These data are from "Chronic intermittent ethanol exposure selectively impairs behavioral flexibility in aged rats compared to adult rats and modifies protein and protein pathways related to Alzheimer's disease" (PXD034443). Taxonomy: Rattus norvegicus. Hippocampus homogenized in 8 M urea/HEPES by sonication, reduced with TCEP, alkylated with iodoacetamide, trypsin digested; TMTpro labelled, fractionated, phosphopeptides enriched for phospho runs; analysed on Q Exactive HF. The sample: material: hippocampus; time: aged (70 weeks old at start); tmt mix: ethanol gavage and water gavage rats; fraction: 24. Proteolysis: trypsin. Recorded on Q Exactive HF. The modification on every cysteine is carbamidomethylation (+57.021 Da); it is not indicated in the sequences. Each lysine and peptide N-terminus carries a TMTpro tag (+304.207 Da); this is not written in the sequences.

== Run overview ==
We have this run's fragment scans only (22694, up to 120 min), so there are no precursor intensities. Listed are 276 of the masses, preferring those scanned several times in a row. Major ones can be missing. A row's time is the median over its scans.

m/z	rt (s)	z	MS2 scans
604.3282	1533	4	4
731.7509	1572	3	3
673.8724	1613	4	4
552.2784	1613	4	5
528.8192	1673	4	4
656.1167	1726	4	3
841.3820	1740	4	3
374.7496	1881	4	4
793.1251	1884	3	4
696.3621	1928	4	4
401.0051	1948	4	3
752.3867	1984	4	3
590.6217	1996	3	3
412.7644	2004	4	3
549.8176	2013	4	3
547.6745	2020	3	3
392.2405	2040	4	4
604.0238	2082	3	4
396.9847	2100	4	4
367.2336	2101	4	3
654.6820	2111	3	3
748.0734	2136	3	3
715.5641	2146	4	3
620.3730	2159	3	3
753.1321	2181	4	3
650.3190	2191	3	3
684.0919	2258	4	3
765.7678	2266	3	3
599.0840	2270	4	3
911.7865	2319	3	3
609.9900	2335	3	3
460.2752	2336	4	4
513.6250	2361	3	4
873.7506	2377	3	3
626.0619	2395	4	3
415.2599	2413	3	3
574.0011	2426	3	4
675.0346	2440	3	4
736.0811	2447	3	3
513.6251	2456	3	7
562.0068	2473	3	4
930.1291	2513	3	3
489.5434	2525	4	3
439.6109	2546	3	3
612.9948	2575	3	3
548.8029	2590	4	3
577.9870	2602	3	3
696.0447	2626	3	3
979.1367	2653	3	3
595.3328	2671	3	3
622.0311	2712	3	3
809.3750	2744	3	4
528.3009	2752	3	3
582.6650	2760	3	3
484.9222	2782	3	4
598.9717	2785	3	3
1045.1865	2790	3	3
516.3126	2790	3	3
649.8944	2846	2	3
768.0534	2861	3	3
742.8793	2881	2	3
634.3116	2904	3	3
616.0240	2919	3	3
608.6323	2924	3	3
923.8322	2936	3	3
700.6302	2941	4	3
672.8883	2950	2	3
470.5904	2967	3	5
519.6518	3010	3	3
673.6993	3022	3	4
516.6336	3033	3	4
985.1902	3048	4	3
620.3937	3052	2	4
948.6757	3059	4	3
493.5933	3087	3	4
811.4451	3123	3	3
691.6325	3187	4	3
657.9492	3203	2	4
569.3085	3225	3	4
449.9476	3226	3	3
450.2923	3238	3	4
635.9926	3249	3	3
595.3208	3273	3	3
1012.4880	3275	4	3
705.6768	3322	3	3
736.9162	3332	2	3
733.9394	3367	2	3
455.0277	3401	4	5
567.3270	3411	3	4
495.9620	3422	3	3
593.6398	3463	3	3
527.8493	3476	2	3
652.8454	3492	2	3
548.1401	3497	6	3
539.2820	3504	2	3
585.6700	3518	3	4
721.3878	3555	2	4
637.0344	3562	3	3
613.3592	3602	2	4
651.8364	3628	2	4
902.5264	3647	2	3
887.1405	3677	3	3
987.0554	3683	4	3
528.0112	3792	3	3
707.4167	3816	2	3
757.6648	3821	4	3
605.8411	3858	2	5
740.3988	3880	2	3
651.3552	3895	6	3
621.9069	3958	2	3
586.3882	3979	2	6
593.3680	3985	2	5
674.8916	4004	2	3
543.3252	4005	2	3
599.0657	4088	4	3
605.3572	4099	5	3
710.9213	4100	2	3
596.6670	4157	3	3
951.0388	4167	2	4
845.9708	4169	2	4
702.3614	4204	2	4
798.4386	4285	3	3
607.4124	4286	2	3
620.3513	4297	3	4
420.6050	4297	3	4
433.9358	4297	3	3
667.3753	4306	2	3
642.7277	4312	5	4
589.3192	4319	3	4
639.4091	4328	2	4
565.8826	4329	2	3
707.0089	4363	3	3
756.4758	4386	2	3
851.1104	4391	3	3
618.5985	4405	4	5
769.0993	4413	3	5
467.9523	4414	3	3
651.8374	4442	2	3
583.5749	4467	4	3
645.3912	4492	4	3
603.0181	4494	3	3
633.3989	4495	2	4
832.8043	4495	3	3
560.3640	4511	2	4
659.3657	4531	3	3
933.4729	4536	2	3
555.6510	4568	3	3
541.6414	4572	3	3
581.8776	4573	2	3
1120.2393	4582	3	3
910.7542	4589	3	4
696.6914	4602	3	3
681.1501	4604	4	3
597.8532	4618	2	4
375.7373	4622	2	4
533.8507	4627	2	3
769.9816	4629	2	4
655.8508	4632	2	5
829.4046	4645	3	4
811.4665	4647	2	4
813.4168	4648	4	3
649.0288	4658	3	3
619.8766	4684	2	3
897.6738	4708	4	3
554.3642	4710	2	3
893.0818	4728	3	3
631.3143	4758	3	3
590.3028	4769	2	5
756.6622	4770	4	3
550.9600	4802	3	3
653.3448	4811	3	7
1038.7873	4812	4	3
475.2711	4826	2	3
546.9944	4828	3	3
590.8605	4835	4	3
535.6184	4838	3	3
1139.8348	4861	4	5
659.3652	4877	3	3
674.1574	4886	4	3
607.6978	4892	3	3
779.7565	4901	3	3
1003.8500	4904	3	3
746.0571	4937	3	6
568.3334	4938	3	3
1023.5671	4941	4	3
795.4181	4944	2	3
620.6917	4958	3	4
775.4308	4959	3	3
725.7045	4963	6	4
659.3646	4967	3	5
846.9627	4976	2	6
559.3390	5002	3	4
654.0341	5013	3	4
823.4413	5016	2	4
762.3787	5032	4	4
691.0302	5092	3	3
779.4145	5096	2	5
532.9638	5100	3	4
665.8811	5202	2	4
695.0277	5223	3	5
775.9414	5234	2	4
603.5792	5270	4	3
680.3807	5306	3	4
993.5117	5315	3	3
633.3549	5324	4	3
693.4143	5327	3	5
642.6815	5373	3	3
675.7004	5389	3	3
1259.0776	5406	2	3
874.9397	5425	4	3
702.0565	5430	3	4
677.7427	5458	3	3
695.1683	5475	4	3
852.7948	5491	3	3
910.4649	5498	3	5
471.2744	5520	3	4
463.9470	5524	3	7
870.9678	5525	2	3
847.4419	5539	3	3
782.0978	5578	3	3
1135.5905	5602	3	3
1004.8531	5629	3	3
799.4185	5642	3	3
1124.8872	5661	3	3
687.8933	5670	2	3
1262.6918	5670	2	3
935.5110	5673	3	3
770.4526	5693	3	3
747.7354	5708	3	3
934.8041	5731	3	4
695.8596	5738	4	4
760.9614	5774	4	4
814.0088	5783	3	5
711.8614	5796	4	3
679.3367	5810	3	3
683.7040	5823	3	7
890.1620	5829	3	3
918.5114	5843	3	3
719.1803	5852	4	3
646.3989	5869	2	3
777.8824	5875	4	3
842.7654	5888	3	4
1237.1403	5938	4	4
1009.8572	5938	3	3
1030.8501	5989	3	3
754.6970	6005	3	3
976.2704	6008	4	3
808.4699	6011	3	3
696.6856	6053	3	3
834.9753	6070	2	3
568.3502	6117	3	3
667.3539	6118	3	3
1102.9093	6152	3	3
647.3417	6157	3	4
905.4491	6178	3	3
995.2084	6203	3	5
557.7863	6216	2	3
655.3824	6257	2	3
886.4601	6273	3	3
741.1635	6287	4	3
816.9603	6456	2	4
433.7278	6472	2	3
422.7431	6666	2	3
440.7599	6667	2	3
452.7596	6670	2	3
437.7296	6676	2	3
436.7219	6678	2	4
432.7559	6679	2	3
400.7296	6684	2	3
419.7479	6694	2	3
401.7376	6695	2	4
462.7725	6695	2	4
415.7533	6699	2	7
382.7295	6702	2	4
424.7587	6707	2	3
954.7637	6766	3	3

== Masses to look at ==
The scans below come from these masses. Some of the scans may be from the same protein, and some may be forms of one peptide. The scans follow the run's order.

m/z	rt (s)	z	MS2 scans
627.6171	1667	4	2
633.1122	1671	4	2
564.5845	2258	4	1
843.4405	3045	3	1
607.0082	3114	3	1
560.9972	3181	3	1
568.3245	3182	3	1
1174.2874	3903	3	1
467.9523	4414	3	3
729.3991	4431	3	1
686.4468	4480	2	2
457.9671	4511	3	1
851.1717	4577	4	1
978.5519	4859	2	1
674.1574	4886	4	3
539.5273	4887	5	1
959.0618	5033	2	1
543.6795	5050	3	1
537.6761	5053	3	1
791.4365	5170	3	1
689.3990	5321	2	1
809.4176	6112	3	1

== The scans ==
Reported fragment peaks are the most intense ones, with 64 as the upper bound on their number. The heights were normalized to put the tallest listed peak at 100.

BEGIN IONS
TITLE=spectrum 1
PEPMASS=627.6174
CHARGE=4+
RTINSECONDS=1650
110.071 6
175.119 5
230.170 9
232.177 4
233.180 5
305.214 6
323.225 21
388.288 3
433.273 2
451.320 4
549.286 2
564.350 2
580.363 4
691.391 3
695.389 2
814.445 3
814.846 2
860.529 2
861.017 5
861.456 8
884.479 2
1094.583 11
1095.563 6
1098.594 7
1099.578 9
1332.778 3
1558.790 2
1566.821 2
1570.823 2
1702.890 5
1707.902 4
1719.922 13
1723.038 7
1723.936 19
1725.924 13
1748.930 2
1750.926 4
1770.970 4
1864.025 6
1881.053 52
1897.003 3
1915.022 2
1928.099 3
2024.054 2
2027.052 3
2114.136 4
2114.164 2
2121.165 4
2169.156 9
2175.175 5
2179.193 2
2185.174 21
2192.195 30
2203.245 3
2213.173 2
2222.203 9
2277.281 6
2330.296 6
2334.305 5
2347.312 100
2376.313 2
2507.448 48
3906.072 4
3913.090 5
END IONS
Fragment matches: 305.214 cleaved tag, 433.273 b1, 451.320 y1, 564.350 y4++, 580.363 y2, 695.389 y3, 1928.099 b8, 2507.448 p
Suggested sequence: QQEKEEKDEK (probable)
Source protein: Proteasome activator complex subunit 1 (Psme1, Q63797)

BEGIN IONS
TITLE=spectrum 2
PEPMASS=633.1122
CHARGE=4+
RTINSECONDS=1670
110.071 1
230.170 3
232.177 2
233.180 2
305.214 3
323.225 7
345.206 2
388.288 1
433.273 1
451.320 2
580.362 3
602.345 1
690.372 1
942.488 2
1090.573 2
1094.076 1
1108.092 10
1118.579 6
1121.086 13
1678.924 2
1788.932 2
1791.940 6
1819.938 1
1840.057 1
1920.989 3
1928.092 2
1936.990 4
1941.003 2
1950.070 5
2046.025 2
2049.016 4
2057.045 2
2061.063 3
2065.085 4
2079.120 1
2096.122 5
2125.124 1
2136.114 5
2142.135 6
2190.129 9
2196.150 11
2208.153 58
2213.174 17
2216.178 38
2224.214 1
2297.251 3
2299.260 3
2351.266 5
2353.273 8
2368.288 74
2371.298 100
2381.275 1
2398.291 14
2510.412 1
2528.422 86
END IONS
Fragment matches: 305.214 cleaved tag, 433.273 b1, 451.320 y1, 580.362 y2, 690.372 b3, 1840.057 y7, 1950.070 b8, 2079.120 b9
Suggested sequence: QQEKEEKDEK with a sodium ion in place of a proton (+21.982 Da); the site is not settled (possible)
Source protein: Proteasome activator complex subunit 1 (Psme1, Q63797), if the peptide is right

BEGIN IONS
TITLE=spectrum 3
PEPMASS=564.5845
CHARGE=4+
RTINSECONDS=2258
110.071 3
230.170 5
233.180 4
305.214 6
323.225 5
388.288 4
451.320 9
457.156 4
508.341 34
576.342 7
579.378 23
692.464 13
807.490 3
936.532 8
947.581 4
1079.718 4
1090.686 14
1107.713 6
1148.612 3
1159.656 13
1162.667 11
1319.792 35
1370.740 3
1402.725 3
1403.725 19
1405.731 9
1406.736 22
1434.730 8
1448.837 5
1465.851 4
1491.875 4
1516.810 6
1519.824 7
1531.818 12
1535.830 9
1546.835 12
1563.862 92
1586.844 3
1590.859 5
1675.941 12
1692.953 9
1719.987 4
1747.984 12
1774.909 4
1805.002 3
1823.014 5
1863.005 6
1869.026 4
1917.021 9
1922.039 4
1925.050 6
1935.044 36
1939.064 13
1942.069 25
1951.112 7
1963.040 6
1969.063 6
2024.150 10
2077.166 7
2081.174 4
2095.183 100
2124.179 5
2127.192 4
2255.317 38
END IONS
Fragment matches: 305.214 cleaved tag, 451.320 y1, 457.156 int. PDED, 508.341 y2, 576.342 b2, 579.378 y3, 692.464 y4, 807.490 y5, 936.532 y6, 1079.718 a4, 1090.686 b4-NH3, 1107.713 b4, 1148.612 y8, 1319.792 b6, 1448.837 b7, 1546.835 b8-NH3, 1563.862 b8, 1719.987 a10, 1747.984 b10, 1805.002 b11, 2255.317 p
Suggested sequence: RDVKPDEDLAGK (confident)
Source protein: SRC kinase signaling inhibitor 1 (Srcin1, Q9QXY2)

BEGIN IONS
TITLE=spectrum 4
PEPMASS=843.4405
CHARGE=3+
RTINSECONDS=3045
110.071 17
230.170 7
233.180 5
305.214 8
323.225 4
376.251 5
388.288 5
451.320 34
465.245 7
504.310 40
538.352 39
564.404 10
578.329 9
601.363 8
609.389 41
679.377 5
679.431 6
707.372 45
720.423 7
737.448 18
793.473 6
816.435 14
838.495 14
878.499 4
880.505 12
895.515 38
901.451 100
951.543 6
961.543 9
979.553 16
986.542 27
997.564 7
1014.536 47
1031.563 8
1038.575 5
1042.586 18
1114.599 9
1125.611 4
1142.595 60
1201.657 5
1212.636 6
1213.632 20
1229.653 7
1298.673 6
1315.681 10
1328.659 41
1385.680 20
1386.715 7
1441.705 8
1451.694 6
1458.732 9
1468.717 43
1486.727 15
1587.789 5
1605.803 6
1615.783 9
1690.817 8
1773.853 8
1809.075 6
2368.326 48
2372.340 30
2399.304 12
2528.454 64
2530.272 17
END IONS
Fragment matches: 110.071 immonium H, 305.214 cleaved tag, 451.320 y1, 465.245 b1, 538.352 y2, 578.329 b2, 609.389 y3, 679.377 a3, 707.372 b3, 720.423 y4-NH3, 737.448 y4, 838.495 y5, 895.515 y6, 901.451 b5, 986.542 a6, 1014.536 b6, 1042.586 y7, 1114.599 a7, 1142.595 b7, 1213.632 b8, 1315.681 y10, 1328.659 b9, 1385.680 b10, 1386.715 y11, 1458.732 a11, 1468.717 b11-H2O, 1486.727 b11, 1615.783 b12-H2O, 1690.817 b13, 1773.853 b14-H2O
Suggested sequence: CLEHGIQADGTFGTQASK (confident)
Source protein: Tubulin alpha-8 chain (Tuba8, Q6AY56)

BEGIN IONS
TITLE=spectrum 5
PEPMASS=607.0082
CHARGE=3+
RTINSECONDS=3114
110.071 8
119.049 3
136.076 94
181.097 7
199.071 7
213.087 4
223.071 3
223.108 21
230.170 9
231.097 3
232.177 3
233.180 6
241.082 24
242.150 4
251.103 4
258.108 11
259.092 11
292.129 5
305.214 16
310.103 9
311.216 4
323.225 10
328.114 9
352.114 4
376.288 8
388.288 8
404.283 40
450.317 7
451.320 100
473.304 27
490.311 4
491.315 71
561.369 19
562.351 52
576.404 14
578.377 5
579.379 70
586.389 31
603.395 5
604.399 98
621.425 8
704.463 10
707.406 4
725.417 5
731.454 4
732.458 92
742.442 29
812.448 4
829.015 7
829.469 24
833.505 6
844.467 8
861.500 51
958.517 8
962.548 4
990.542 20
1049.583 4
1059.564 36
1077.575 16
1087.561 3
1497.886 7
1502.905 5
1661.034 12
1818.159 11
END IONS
Fragment matches: 136.076 immonium Y, 223.108 int. SY-CO, 231.097 int. EE-CO, 241.082 int. EE-H2O, 242.150 int. LQ, 251.103 int. SY, 258.108 int. QE, 259.092 int. EE, 292.129 int. YQ, 305.214 cleaved tag, 376.288 a1, 404.283 b1, 451.320 y1, 473.304 b2-H2O, 491.315 b2, 561.369 y2-H2O, 562.351 y2-NH3, 576.404 a3, 579.379 y2, 586.389 b3-H2O, 604.399 b3, 704.463 a4, 725.417 y3-NH3, 732.458 b4, 742.442 y3, 812.448 y4-NH3, 829.469 y4, 833.505 a5, 844.467 b5-NH3, 861.500 b5, 958.517 y5, 962.548 a6, 990.542 b6, 1049.583 a7, 1059.564 b7-H2O, 1077.575 b7, 1087.561 y6
Suggested sequence: VSLQEESYQK (confident)
Source protein: 3',5'-cyclic-AMP phosphodiesterase 4B (Pde4b, P14646)

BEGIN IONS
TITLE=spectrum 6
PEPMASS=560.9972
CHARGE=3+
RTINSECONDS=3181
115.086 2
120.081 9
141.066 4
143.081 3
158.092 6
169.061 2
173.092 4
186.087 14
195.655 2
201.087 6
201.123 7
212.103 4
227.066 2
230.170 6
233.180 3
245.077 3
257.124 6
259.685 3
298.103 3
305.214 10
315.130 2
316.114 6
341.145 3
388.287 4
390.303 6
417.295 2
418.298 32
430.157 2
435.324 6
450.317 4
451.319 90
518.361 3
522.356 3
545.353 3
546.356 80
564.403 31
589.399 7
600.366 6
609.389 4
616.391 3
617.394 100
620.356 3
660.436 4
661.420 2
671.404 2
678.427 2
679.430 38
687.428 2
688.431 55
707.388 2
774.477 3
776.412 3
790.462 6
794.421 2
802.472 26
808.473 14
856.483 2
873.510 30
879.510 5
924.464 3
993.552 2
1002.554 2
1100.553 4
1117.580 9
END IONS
Fragment matches: 115.086 int. AA-CO, 143.081 int. AA, 158.092 int. AN-CO, 173.092 int. AE-CO, 186.087 int. AN, 201.087 int. AE, 227.066 int. ED-H2O, 245.077 int. ED, 257.124 int. AAN, 298.103 int. AED-H2O, 305.214 cleaved tag, 315.130 int. NAE, 316.114 int. AED, 390.303 a1, 418.298 b1, 430.157 int. NAED, 451.319 y1, 518.361 a2, 546.356 b2, 564.403 y2, 589.399 a3, 600.366 b3-NH3, 617.394 b3, 660.436 a4, 661.420 y3-H2O, 671.404 b4-NH3, 679.430 y3, 688.431 b4, 774.477 a5, 790.462 y4-H2O, 802.472 b5, 808.473 y4, 856.483 b6-NH3, 873.510 b6, 879.510 y5, 993.552 y6, 1002.554 b7, 1100.553 b8-NH3, 1117.580 b8
Suggested sequence: LQAANAEDIK (confident)
Source protein: Nucleobindin-1 (Nucb1, Q63083)

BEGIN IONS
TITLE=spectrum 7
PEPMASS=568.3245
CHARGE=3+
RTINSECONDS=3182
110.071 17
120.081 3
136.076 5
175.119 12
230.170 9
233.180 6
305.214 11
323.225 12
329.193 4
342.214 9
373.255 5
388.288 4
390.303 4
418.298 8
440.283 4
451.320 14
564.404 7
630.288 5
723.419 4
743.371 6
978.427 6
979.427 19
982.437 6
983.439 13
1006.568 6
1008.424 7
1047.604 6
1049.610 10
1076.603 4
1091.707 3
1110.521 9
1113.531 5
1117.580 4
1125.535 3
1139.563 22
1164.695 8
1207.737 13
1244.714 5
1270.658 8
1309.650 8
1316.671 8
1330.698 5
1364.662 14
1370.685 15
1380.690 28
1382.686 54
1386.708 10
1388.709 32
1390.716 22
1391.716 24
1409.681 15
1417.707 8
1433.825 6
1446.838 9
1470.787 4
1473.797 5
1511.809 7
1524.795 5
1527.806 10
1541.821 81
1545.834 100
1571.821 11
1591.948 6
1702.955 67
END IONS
Fragment matches: none
Suggested sequence: none found

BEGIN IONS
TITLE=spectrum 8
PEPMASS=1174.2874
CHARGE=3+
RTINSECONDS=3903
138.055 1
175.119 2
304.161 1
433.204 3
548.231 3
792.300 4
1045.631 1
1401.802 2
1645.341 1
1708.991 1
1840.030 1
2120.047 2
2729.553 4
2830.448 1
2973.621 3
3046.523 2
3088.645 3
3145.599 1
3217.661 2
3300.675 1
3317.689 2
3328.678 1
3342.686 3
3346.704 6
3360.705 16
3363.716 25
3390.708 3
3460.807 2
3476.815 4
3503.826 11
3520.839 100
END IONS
Fragment matches: 175.119 y1, 304.161 y2, 433.204 y3, 548.231 y4, 792.300 y6, 1045.631 b7, 1401.802 b11, 1708.991 b14, 1840.030 b15, 2120.047 y16, 2729.553 b21, 2830.448 y23, 2973.621 b23, 3046.523 y25, 3088.645 b24, 3145.599 y26, 3217.661 b25, 3346.704 b26, 3520.839 p
Suggested sequence: AVSEVVRPASTPPIMASAIKDEDDEER (probable)
Source protein: SRC kinase signaling inhibitor 1 (Srcin1, Q9QXY2)

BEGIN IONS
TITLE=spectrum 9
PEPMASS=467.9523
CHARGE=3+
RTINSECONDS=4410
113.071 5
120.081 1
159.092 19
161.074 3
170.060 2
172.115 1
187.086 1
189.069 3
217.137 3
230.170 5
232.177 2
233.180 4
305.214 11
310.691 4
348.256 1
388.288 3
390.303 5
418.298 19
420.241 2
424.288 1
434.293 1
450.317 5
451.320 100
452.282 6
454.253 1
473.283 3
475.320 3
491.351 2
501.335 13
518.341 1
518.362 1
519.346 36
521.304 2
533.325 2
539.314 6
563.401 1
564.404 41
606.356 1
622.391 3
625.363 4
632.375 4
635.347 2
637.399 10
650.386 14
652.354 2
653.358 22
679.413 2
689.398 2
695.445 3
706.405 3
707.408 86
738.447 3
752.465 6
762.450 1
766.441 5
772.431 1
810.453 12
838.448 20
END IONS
Fragment matches: 161.074 int. MG-CO, 189.069 int. MG, 305.214 cleaved tag, 390.303 a1, 418.298 b1, 434.293 y1-NH3, 451.320 y1, 491.351 a2, 501.335 b2-H2O, 519.346 b2, 564.404 y2, 622.391 a3, 632.375 b3-H2O, 650.386 b3, 679.413 a4, 689.398 b4-H2O, 695.445 y3, 707.408 b4, 752.465 y4, 810.453 a5, 838.448 b5
Suggested sequence: LTMGMLK (confident)
Source protein: SRC kinase signaling inhibitor 1 (Srcin1, Q9QXY2)

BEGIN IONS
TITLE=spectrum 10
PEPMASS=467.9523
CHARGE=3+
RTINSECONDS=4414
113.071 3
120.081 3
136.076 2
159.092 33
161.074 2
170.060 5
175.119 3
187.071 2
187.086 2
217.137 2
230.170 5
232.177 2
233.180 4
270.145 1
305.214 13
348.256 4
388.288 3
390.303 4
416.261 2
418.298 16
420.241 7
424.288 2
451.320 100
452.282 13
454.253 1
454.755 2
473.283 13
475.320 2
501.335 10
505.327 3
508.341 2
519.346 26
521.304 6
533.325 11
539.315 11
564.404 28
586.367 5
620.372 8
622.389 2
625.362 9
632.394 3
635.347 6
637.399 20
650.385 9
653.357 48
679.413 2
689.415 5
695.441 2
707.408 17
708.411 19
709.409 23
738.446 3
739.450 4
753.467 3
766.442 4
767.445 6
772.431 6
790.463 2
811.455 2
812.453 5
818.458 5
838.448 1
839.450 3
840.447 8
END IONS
The same precursor as scan 9 and at about the same time. Recurring here: that scan's b1, b2, b3, b4, b5, y1, y2 and y3.
Fragment matches: 305.214 cleaved tag, 390.303 a1, 418.298 b1, 451.320 y1, 501.335 b2-H2O, 519.346 b2, 564.404 y2, 622.389 a3, 650.385 b3, 679.413 a4, 695.441 y3, 707.408 b4, 838.448 b5
Suggested sequence: LTMGMLK (confident)
Source protein: SRC kinase signaling inhibitor 1 (Srcin1, Q9QXY2)

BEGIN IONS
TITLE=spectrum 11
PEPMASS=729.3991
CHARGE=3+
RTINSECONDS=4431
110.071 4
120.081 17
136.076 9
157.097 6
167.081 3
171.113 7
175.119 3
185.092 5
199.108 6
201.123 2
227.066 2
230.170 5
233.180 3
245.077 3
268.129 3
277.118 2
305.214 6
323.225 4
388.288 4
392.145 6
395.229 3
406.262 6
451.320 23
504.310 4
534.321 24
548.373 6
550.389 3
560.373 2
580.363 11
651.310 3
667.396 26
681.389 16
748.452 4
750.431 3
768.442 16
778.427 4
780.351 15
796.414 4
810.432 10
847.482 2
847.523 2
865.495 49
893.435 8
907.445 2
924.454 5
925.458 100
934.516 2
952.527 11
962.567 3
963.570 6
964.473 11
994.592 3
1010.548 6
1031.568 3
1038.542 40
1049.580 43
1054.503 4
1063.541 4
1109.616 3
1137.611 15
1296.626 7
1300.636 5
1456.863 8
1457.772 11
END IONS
Fragment matches: 120.081 immonium F, 157.097 int. PS-CO, 167.081 int. PS-H2O, 171.113 int. PT-CO, 185.092 int. PS, 199.108 int. PT, 227.066 int. ED-H2O, 245.077 int. ED, 277.118 int. FE, 305.214 cleaved tag, 392.145 int. FED, 406.262 b1, 451.320 y1, 534.321 b2, 580.363 y2, 667.396 y3, 681.389 b3, 750.431 y4-H2O, 768.442 y4, 810.432 b4, 847.482 y5-H2O, 865.495 y5, 907.445 b5-H2O, 925.458 b5, 934.516 y6-H2O, 952.527 y6, 1010.548 a6, 1031.568 y7-H2O, 1038.542 b6, 1049.580 y7, 1109.616 a7, 1137.611 b7
Suggested sequence: TQFEDLVPSPTSEK (confident)
Source protein: Dystrobrevin, alpha (Dtna, A0A8I6AQU5)

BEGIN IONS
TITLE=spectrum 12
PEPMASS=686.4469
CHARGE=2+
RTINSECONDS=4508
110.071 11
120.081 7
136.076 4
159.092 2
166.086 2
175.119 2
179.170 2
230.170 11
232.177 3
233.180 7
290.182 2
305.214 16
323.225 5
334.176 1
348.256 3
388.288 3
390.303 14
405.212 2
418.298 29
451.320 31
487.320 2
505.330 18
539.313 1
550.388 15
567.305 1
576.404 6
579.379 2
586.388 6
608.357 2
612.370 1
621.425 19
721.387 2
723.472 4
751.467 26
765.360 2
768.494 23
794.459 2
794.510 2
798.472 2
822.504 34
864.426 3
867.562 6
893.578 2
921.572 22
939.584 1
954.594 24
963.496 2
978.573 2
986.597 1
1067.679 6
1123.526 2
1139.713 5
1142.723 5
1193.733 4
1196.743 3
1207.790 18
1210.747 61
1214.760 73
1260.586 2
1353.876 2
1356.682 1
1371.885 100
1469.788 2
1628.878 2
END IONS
Fragment matches: 120.081 immonium F, 305.214 cleaved tag, 334.176 int. SVF, 390.303 a1, 405.212 int. SVFA, 418.298 b1, 451.320 y1, 487.320 b2-H2O, 505.330 b2, 550.388 y2, 576.404 a3, 586.388 b3-H2O, 621.425 y3, 723.472 a4, 751.467 b4, 768.494 y4, 794.510 a5, 822.504 b5, 867.562 y5, 893.578 a6, 921.572 b6, 954.594 y6, 1371.885 p
Suggested sequence: ISVFAVK (confident)
Source protein: Dystrobrevin, alpha (Dtna, A0A8I6AQU5)

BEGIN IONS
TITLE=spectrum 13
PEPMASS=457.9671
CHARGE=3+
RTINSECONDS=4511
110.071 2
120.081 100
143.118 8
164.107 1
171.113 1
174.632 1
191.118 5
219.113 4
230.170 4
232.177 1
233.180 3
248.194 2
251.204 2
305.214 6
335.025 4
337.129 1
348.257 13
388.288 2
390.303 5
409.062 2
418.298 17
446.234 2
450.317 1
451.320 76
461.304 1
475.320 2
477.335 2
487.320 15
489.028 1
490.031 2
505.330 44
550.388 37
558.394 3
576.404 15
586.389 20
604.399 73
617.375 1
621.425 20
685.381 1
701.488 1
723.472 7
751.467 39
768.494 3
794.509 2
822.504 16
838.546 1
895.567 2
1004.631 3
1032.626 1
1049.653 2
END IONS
The same neutral mass as scan 12, at another charge and at about the same time. The peaks in common include that scan's b1, b2, b4, b5, y1, y2, y3 and y4.
Fragment matches: 120.081 immonium F, 143.118 int. AV-CO, 171.113 int. AV, 191.118 int. FA-CO, 219.113 int. FA, 305.214 cleaved tag, 390.303 a1, 418.298 b1, 451.320 y1, 477.335 a2, 487.320 b2-H2O, 505.330 b2, 550.388 y2, 576.404 a3, 586.389 b3-H2O, 604.399 b3, 621.425 y3, 723.472 a4, 751.467 b4, 768.494 y4, 794.509 a5, 822.504 b5
Suggested sequence: ISVFAVK (confident)
Source protein: Dystrobrevin, alpha (Dtna, A0A8I6AQU5)

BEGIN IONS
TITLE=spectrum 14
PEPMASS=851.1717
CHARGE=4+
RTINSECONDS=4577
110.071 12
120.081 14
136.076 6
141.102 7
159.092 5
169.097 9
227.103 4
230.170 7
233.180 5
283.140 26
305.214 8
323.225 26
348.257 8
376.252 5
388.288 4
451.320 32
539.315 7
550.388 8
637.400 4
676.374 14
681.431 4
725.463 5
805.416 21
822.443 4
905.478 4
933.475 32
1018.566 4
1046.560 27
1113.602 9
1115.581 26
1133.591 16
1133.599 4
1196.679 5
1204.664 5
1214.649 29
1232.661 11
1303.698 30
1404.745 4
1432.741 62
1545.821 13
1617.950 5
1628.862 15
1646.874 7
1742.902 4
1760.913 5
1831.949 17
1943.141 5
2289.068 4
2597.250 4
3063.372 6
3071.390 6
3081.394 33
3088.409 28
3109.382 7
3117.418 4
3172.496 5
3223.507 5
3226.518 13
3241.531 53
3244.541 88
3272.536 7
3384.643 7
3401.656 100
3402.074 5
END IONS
Fragment matches: 110.071 immonium H, 120.081 immonium F, 136.076 immonium Y, 305.214 cleaved tag, 348.257 a1, 376.252 b1, 451.320 y1, 539.315 b2, 550.388 y2, 676.374 b3, 681.431 y3, 805.416 b4, 905.478 a5, 933.475 b5, 1018.566 a6, 1046.560 b6, 1115.581 b7-H2O, 1133.591 b7, 1204.664 a8, 1214.649 b8-H2O, 1232.661 b8, 1303.698 b9, 1404.745 a10, 1432.741 b10, 1545.821 b11, 1628.862 b12-H2O, 1646.874 b12, 2597.250 y20, 3401.656 p
Suggested sequence: AYHEQLSVAEITSSCFEP[Oxidation]NSQMVK + a sodium ion in place of a proton (+21.982 Da) (site open) (likely); AYHEQLSVAEITSSCFEPNSQM[Oxidation]VK with a sodium ion in place of a proton (+21.982 Da); the site is not settled (unlikely)
The site of the modification is ambiguous.
Source protein: Tubulin alpha-8 chain (Tuba8, Q6AY56)

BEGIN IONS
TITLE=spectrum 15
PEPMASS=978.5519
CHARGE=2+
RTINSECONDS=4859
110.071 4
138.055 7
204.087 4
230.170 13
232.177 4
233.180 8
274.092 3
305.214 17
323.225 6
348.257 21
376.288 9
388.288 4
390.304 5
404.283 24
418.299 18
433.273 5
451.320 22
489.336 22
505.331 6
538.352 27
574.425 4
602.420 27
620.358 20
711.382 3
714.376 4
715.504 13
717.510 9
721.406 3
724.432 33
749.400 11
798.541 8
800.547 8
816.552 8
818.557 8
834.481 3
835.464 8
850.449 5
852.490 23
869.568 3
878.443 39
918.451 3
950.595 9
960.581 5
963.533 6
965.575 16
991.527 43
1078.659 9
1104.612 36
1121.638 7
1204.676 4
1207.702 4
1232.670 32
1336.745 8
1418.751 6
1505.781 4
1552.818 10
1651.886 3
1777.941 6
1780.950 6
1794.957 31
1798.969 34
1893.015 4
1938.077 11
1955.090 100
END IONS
Fragment matches: 305.214 cleaved tag, 376.288 a1, 404.283 b1, 451.320 y1, 505.331 b2, 538.352 y2, 620.358 b3, 721.406 a4, 724.432 y3, 749.400 b4, 834.481 y4-H2O, 835.464 y4-NH3, 850.449 a5, 852.490 y4, 878.443 b5, 963.533 a6, 965.575 y5, 991.527 b6, 1078.659 y6, 1104.612 b7, 1204.676 a8, 1207.702 y7, 1232.670 b8, 1336.745 y8, 1418.751 b9, 1505.781 b10, 1552.818 y10
Suggested sequence: VTDEELLQWSK (confident)
Source protein: Coiled-coil domain containing 85A (Ccdc85a, A0ABK0LS67)

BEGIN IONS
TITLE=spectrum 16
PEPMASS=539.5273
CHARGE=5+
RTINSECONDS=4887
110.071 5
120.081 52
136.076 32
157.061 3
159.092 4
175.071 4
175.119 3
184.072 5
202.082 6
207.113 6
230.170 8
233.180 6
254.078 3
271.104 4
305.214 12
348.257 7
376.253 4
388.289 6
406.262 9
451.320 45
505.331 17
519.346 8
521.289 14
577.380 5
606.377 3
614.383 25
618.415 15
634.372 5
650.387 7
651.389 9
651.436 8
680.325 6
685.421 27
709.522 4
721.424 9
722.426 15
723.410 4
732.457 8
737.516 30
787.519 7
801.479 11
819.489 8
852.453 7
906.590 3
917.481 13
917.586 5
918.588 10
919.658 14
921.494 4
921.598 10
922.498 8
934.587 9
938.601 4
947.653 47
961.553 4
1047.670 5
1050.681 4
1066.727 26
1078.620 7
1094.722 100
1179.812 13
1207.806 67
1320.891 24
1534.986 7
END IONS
Fragment matches: 120.081 immonium F, 136.076 immonium Y, 157.061 int. SS-H2O, 175.071 int. SS, 184.072 int. SN-H2O, 202.082 int. SN, 305.214 cleaved tag, 451.320 y1, 614.383 y2, 685.421 y3, 709.522 a1, 737.516 b1, 919.658 a3, 947.653 b3, 1066.727 a4, 1094.722 b4, 1179.812 a5, 1207.806 b5, 1320.891 b6, 1534.986 b8
Suggested sequence: KPLFIIVDSSNSVAYK (confident)
Source protein: Protein SCAI (Scai, A0A8I6GB80)

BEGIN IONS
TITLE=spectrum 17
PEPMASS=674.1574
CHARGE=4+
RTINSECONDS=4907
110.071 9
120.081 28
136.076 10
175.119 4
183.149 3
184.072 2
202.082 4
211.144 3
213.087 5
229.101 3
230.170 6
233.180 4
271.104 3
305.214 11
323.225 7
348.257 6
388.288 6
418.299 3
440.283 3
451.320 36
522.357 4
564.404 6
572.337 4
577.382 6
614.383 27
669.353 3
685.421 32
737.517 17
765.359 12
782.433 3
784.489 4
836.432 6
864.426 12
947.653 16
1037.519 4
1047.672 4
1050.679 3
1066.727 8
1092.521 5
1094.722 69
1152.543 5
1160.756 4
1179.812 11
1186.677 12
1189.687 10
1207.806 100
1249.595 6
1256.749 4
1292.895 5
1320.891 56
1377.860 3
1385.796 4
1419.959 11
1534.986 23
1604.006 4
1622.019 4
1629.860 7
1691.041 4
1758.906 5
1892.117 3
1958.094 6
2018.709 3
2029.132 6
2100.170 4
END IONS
The same neutral mass as scan 16, at another charge and at about the same time. Recurring here: scan 16's b3, b4, b5, b6, b8, y1, y2 and y3.
Fragment matches: 120.081 immonium F, 136.076 immonium Y, 183.149 int. PL-CO, 184.072 int. SN-H2O, 202.082 int. SN, 211.144 int. PL, 305.214 cleaved tag, 451.320 y1, 614.383 y2, 685.421 y3, 737.517 b1, 784.489 y4, 947.653 b3, 1066.727 a4, 1094.722 b4, 1179.812 a5, 1207.806 b5, 1292.895 a6, 1320.891 b6, 1419.959 b7, 1534.986 b8, 1604.006 b9-H2O, 1622.019 b9, 1691.041 b10-H2O, 1892.117 b12-H2O
Suggested sequence: KPLFIIVDSSNSVAYK (confident)
Source protein: Protein SCAI (Scai, A0A8I6GB80)

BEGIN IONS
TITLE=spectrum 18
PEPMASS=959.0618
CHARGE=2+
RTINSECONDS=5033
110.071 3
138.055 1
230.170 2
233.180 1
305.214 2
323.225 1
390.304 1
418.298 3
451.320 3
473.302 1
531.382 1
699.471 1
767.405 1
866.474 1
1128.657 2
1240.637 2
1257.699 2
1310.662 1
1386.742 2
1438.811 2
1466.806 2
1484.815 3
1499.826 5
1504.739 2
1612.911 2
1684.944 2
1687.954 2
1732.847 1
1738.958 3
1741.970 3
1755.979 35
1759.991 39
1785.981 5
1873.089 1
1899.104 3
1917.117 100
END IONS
Fragment matches: 305.214 cleaved tag, 390.304 a1, 418.298 b1, 451.320 y1, 531.382 b2, 1128.657 y7, 1240.637 b8, 1257.699 y8, 1386.742 y9, 1438.811 a10, 1466.806 b10, 1499.826 y10, 1917.117 p
Suggested sequence: LLEETQAELLK with a sodium ion in place of a proton (+21.982 Da) (unlocalised) (possible)
Source protein: SRC kinase signaling inhibitor 1 (Srcin1, Q9QXY2), if the peptide is right

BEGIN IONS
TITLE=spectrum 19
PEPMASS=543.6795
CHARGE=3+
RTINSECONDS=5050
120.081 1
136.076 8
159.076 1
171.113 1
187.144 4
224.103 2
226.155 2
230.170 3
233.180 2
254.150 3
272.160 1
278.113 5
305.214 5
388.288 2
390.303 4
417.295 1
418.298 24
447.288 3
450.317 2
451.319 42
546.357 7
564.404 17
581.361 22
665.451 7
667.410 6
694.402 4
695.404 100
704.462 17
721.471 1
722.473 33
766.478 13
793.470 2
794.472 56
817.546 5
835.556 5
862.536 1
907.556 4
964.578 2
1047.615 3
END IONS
Fragment matches: 136.076 immonium Y, 159.076 int. GT, 171.113 int. IG, 254.150 int. IGT-H2O, 272.160 int. IGT, 278.113 int. YN, 305.214 cleaved tag, 390.303 a1, 418.298 b1, 451.319 y1, 564.404 y2, 581.361 b2, 665.451 y3, 667.410 a3, 695.404 b3, 704.462 y4-H2O, 722.473 y4, 766.478 a4, 794.472 b4, 817.546 y5-H2O, 835.556 y5, 907.556 b5, 964.578 b6, 1047.615 b7-H2O
Suggested sequence: IYNVIGTLK (confident)
Source protein: Glutamate carboxypeptidase 2 (Folh1, P70627)

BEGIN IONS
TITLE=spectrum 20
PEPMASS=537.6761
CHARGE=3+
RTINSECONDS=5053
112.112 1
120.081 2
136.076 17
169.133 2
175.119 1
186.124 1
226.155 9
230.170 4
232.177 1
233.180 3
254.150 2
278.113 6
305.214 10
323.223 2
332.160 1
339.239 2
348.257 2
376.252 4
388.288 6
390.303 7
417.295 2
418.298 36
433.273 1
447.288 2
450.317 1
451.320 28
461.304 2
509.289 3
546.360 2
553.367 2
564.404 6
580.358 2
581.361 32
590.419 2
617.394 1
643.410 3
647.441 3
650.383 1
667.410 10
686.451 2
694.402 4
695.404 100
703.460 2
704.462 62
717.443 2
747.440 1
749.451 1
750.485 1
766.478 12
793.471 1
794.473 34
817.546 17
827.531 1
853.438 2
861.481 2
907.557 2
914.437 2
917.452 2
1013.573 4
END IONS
Against scan 19, this peptide measures about 18.01 Da lighter. Shared peaks include scan 19's b1, b2, b3, b4, b5, y1 and y2. Shifted by that mass: scan 19's y3 to 647.441, y4 to 704.462, y5 to 817.546.
Fragment matches: 136.076 immonium Y, 254.150 int. IGT[Dehydrated], 278.113 int. YN, 305.214 cleaved tag, 390.303 a1, 418.298 b1, 451.320 y1, 553.367 a2, 564.404 y2, 581.361 b2, 647.441 y3, 667.410 a3, 686.451 y4-H2O, 695.404 b3, 704.462 y4, 766.478 a4, 794.473 b4, 817.546 y5, 907.557 b5
Suggested sequence: IYNVIGT[Dehydrated]LK (probable)
Source protein: Glutamate carboxypeptidase 2 (Folh1, P70627)

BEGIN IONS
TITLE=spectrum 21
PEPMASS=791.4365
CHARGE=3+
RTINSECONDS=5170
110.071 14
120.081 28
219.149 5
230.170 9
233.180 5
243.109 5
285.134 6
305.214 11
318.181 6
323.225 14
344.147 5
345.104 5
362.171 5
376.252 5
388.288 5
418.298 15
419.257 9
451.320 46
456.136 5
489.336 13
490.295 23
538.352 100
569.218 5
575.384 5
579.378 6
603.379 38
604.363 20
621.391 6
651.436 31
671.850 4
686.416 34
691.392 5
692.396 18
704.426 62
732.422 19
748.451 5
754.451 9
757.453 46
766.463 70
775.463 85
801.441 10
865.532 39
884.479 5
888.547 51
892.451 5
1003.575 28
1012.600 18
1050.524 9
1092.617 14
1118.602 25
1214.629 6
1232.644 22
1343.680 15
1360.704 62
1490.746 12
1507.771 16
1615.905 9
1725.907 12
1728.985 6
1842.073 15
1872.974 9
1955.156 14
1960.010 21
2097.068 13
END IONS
Fragment matches: 120.081 immonium F, 243.109 int. NQ, 305.214 cleaved tag, 344.147 int. LDD, 345.104 int. DDN, 362.171 int. FVD, 419.257 b1, 451.320 y1, 490.295 b2, 538.352 y2, 575.384 a3, 603.379 b3, 651.436 y3, 686.416 b4-H2O, 704.426 b4, 748.451 y4-H2O, 757.453 b5-H2O, 766.463 y4, 775.463 b5, 865.532 y5, 888.547 b6, 1003.575 b7, 1012.600 y6, 1118.602 b8, 1214.629 b9-H2O, 1232.644 b9, 1343.680 b10-NH3, 1360.704 b10, 1490.746 b11-NH3, 1507.771 b11
Suggested sequence: NALTALDDNQFVDISK (confident)
Source protein: Catenin alpha 3 (Ctnna3, A0A0G2JX81)

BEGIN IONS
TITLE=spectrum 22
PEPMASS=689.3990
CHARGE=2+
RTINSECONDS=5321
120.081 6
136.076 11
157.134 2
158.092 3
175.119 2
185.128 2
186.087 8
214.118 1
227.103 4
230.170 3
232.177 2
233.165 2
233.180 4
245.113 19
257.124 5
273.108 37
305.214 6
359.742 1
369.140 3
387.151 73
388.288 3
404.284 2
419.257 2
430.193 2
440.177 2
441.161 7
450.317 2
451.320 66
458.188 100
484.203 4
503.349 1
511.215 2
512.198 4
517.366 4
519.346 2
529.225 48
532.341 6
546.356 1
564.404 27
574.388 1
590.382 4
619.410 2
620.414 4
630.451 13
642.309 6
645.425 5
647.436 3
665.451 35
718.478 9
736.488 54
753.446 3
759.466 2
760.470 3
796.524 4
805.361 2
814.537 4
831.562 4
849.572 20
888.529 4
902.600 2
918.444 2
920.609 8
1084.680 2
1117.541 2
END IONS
Fragment matches: none
Suggested sequence: no peptide assigned

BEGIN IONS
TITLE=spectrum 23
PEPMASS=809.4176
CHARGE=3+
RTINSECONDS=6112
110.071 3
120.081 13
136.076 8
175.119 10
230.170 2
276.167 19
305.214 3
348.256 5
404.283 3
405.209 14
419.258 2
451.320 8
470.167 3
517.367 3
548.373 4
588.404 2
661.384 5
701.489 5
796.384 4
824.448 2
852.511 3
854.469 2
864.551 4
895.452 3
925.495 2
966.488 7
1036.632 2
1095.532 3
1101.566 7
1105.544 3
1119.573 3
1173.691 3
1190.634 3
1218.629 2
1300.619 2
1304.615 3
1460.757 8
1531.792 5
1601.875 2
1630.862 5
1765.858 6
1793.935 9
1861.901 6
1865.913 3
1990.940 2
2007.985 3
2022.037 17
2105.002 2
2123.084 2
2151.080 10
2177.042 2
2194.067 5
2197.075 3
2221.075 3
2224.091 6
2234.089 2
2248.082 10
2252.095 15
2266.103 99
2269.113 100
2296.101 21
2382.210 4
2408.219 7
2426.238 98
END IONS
Fragment matches: none
Suggested sequence: no confident match

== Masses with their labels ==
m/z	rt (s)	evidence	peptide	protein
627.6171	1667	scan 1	QQEKEEKDEK	Psme1
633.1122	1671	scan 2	QQEKEEKDEK and a sodium ion in place of a proton (+21.982 Da), position not fixed by the fragments (only a guess)	Psme1, if the peptide is right
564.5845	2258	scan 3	RDVKPDEDLAGK	Srcin1
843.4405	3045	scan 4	CLEHGIQADGTFGTQASK	Tuba8
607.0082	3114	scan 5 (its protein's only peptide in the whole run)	VSLQEESYQK	Pde4b (rests on one peptide)
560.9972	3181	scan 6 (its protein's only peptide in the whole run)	LQAANAEDIK	Nucb1 (rests on one peptide)
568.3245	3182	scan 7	no label	-
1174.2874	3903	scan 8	AVSEVVRPASTPPIMASAIKDEDDEER	Srcin1
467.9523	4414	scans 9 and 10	LTMGMLK	Srcin1
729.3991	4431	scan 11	TQFEDLVPSPTSEK	Dtna
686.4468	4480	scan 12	ISVFAVK	Dtna
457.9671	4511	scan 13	ISVFAVK	Dtna
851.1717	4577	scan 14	AYHEQLSVAEITSSCFEP[Oxidation]NSQMVK + a sodium ion in place of a proton (+21.982 Da) (site open) (site uncertain)	Tuba8
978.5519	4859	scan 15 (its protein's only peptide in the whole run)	VTDEELLQWSK	Ccdc85a (rests on one peptide)
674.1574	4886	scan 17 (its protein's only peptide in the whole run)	KPLFIIVDSSNSVAYK	Scai (rests on one peptide)
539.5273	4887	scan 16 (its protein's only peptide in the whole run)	KPLFIIVDSSNSVAYK	Scai (rests on one peptide)
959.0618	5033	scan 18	LLEETQAELLK plus a sodium ion in place of a proton (+21.982 Da), site not determined (only a guess)	Srcin1, if the peptide is right
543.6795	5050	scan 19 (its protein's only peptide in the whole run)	IYNVIGTLK	Folh1 (rests on one peptide)
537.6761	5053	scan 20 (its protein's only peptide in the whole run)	IYNVIGT[Dehydrated]LK	Folh1 (rests on one peptide)
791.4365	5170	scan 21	NALTALDDNQFVDISK	Ctnna3
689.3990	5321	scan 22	no label	-
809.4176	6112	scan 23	no label	-

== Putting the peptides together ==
- Scans 3, 8, 9 and 10: 3 peptides of SRC kinase signaling inhibitor 1 (Srcin1, Q9QXY2). These scans cover residues 253-259, 407-418 and 1092-1118 of its 1197 residues. Scan 18 may belong here too.
- Scans 4 and 14: 2 peptides of Tubulin alpha-8 chain (Tuba8, Q6AY56). These scans cover residues 25-42 and 281-304 of its 449 residues.
- Scans 11, 12 and 13: 2 peptides of Dystrobrevin, alpha (Dtna, A0A8I6AQU5). These scans cover residues 127-133 and 651-664 of its 780 residues.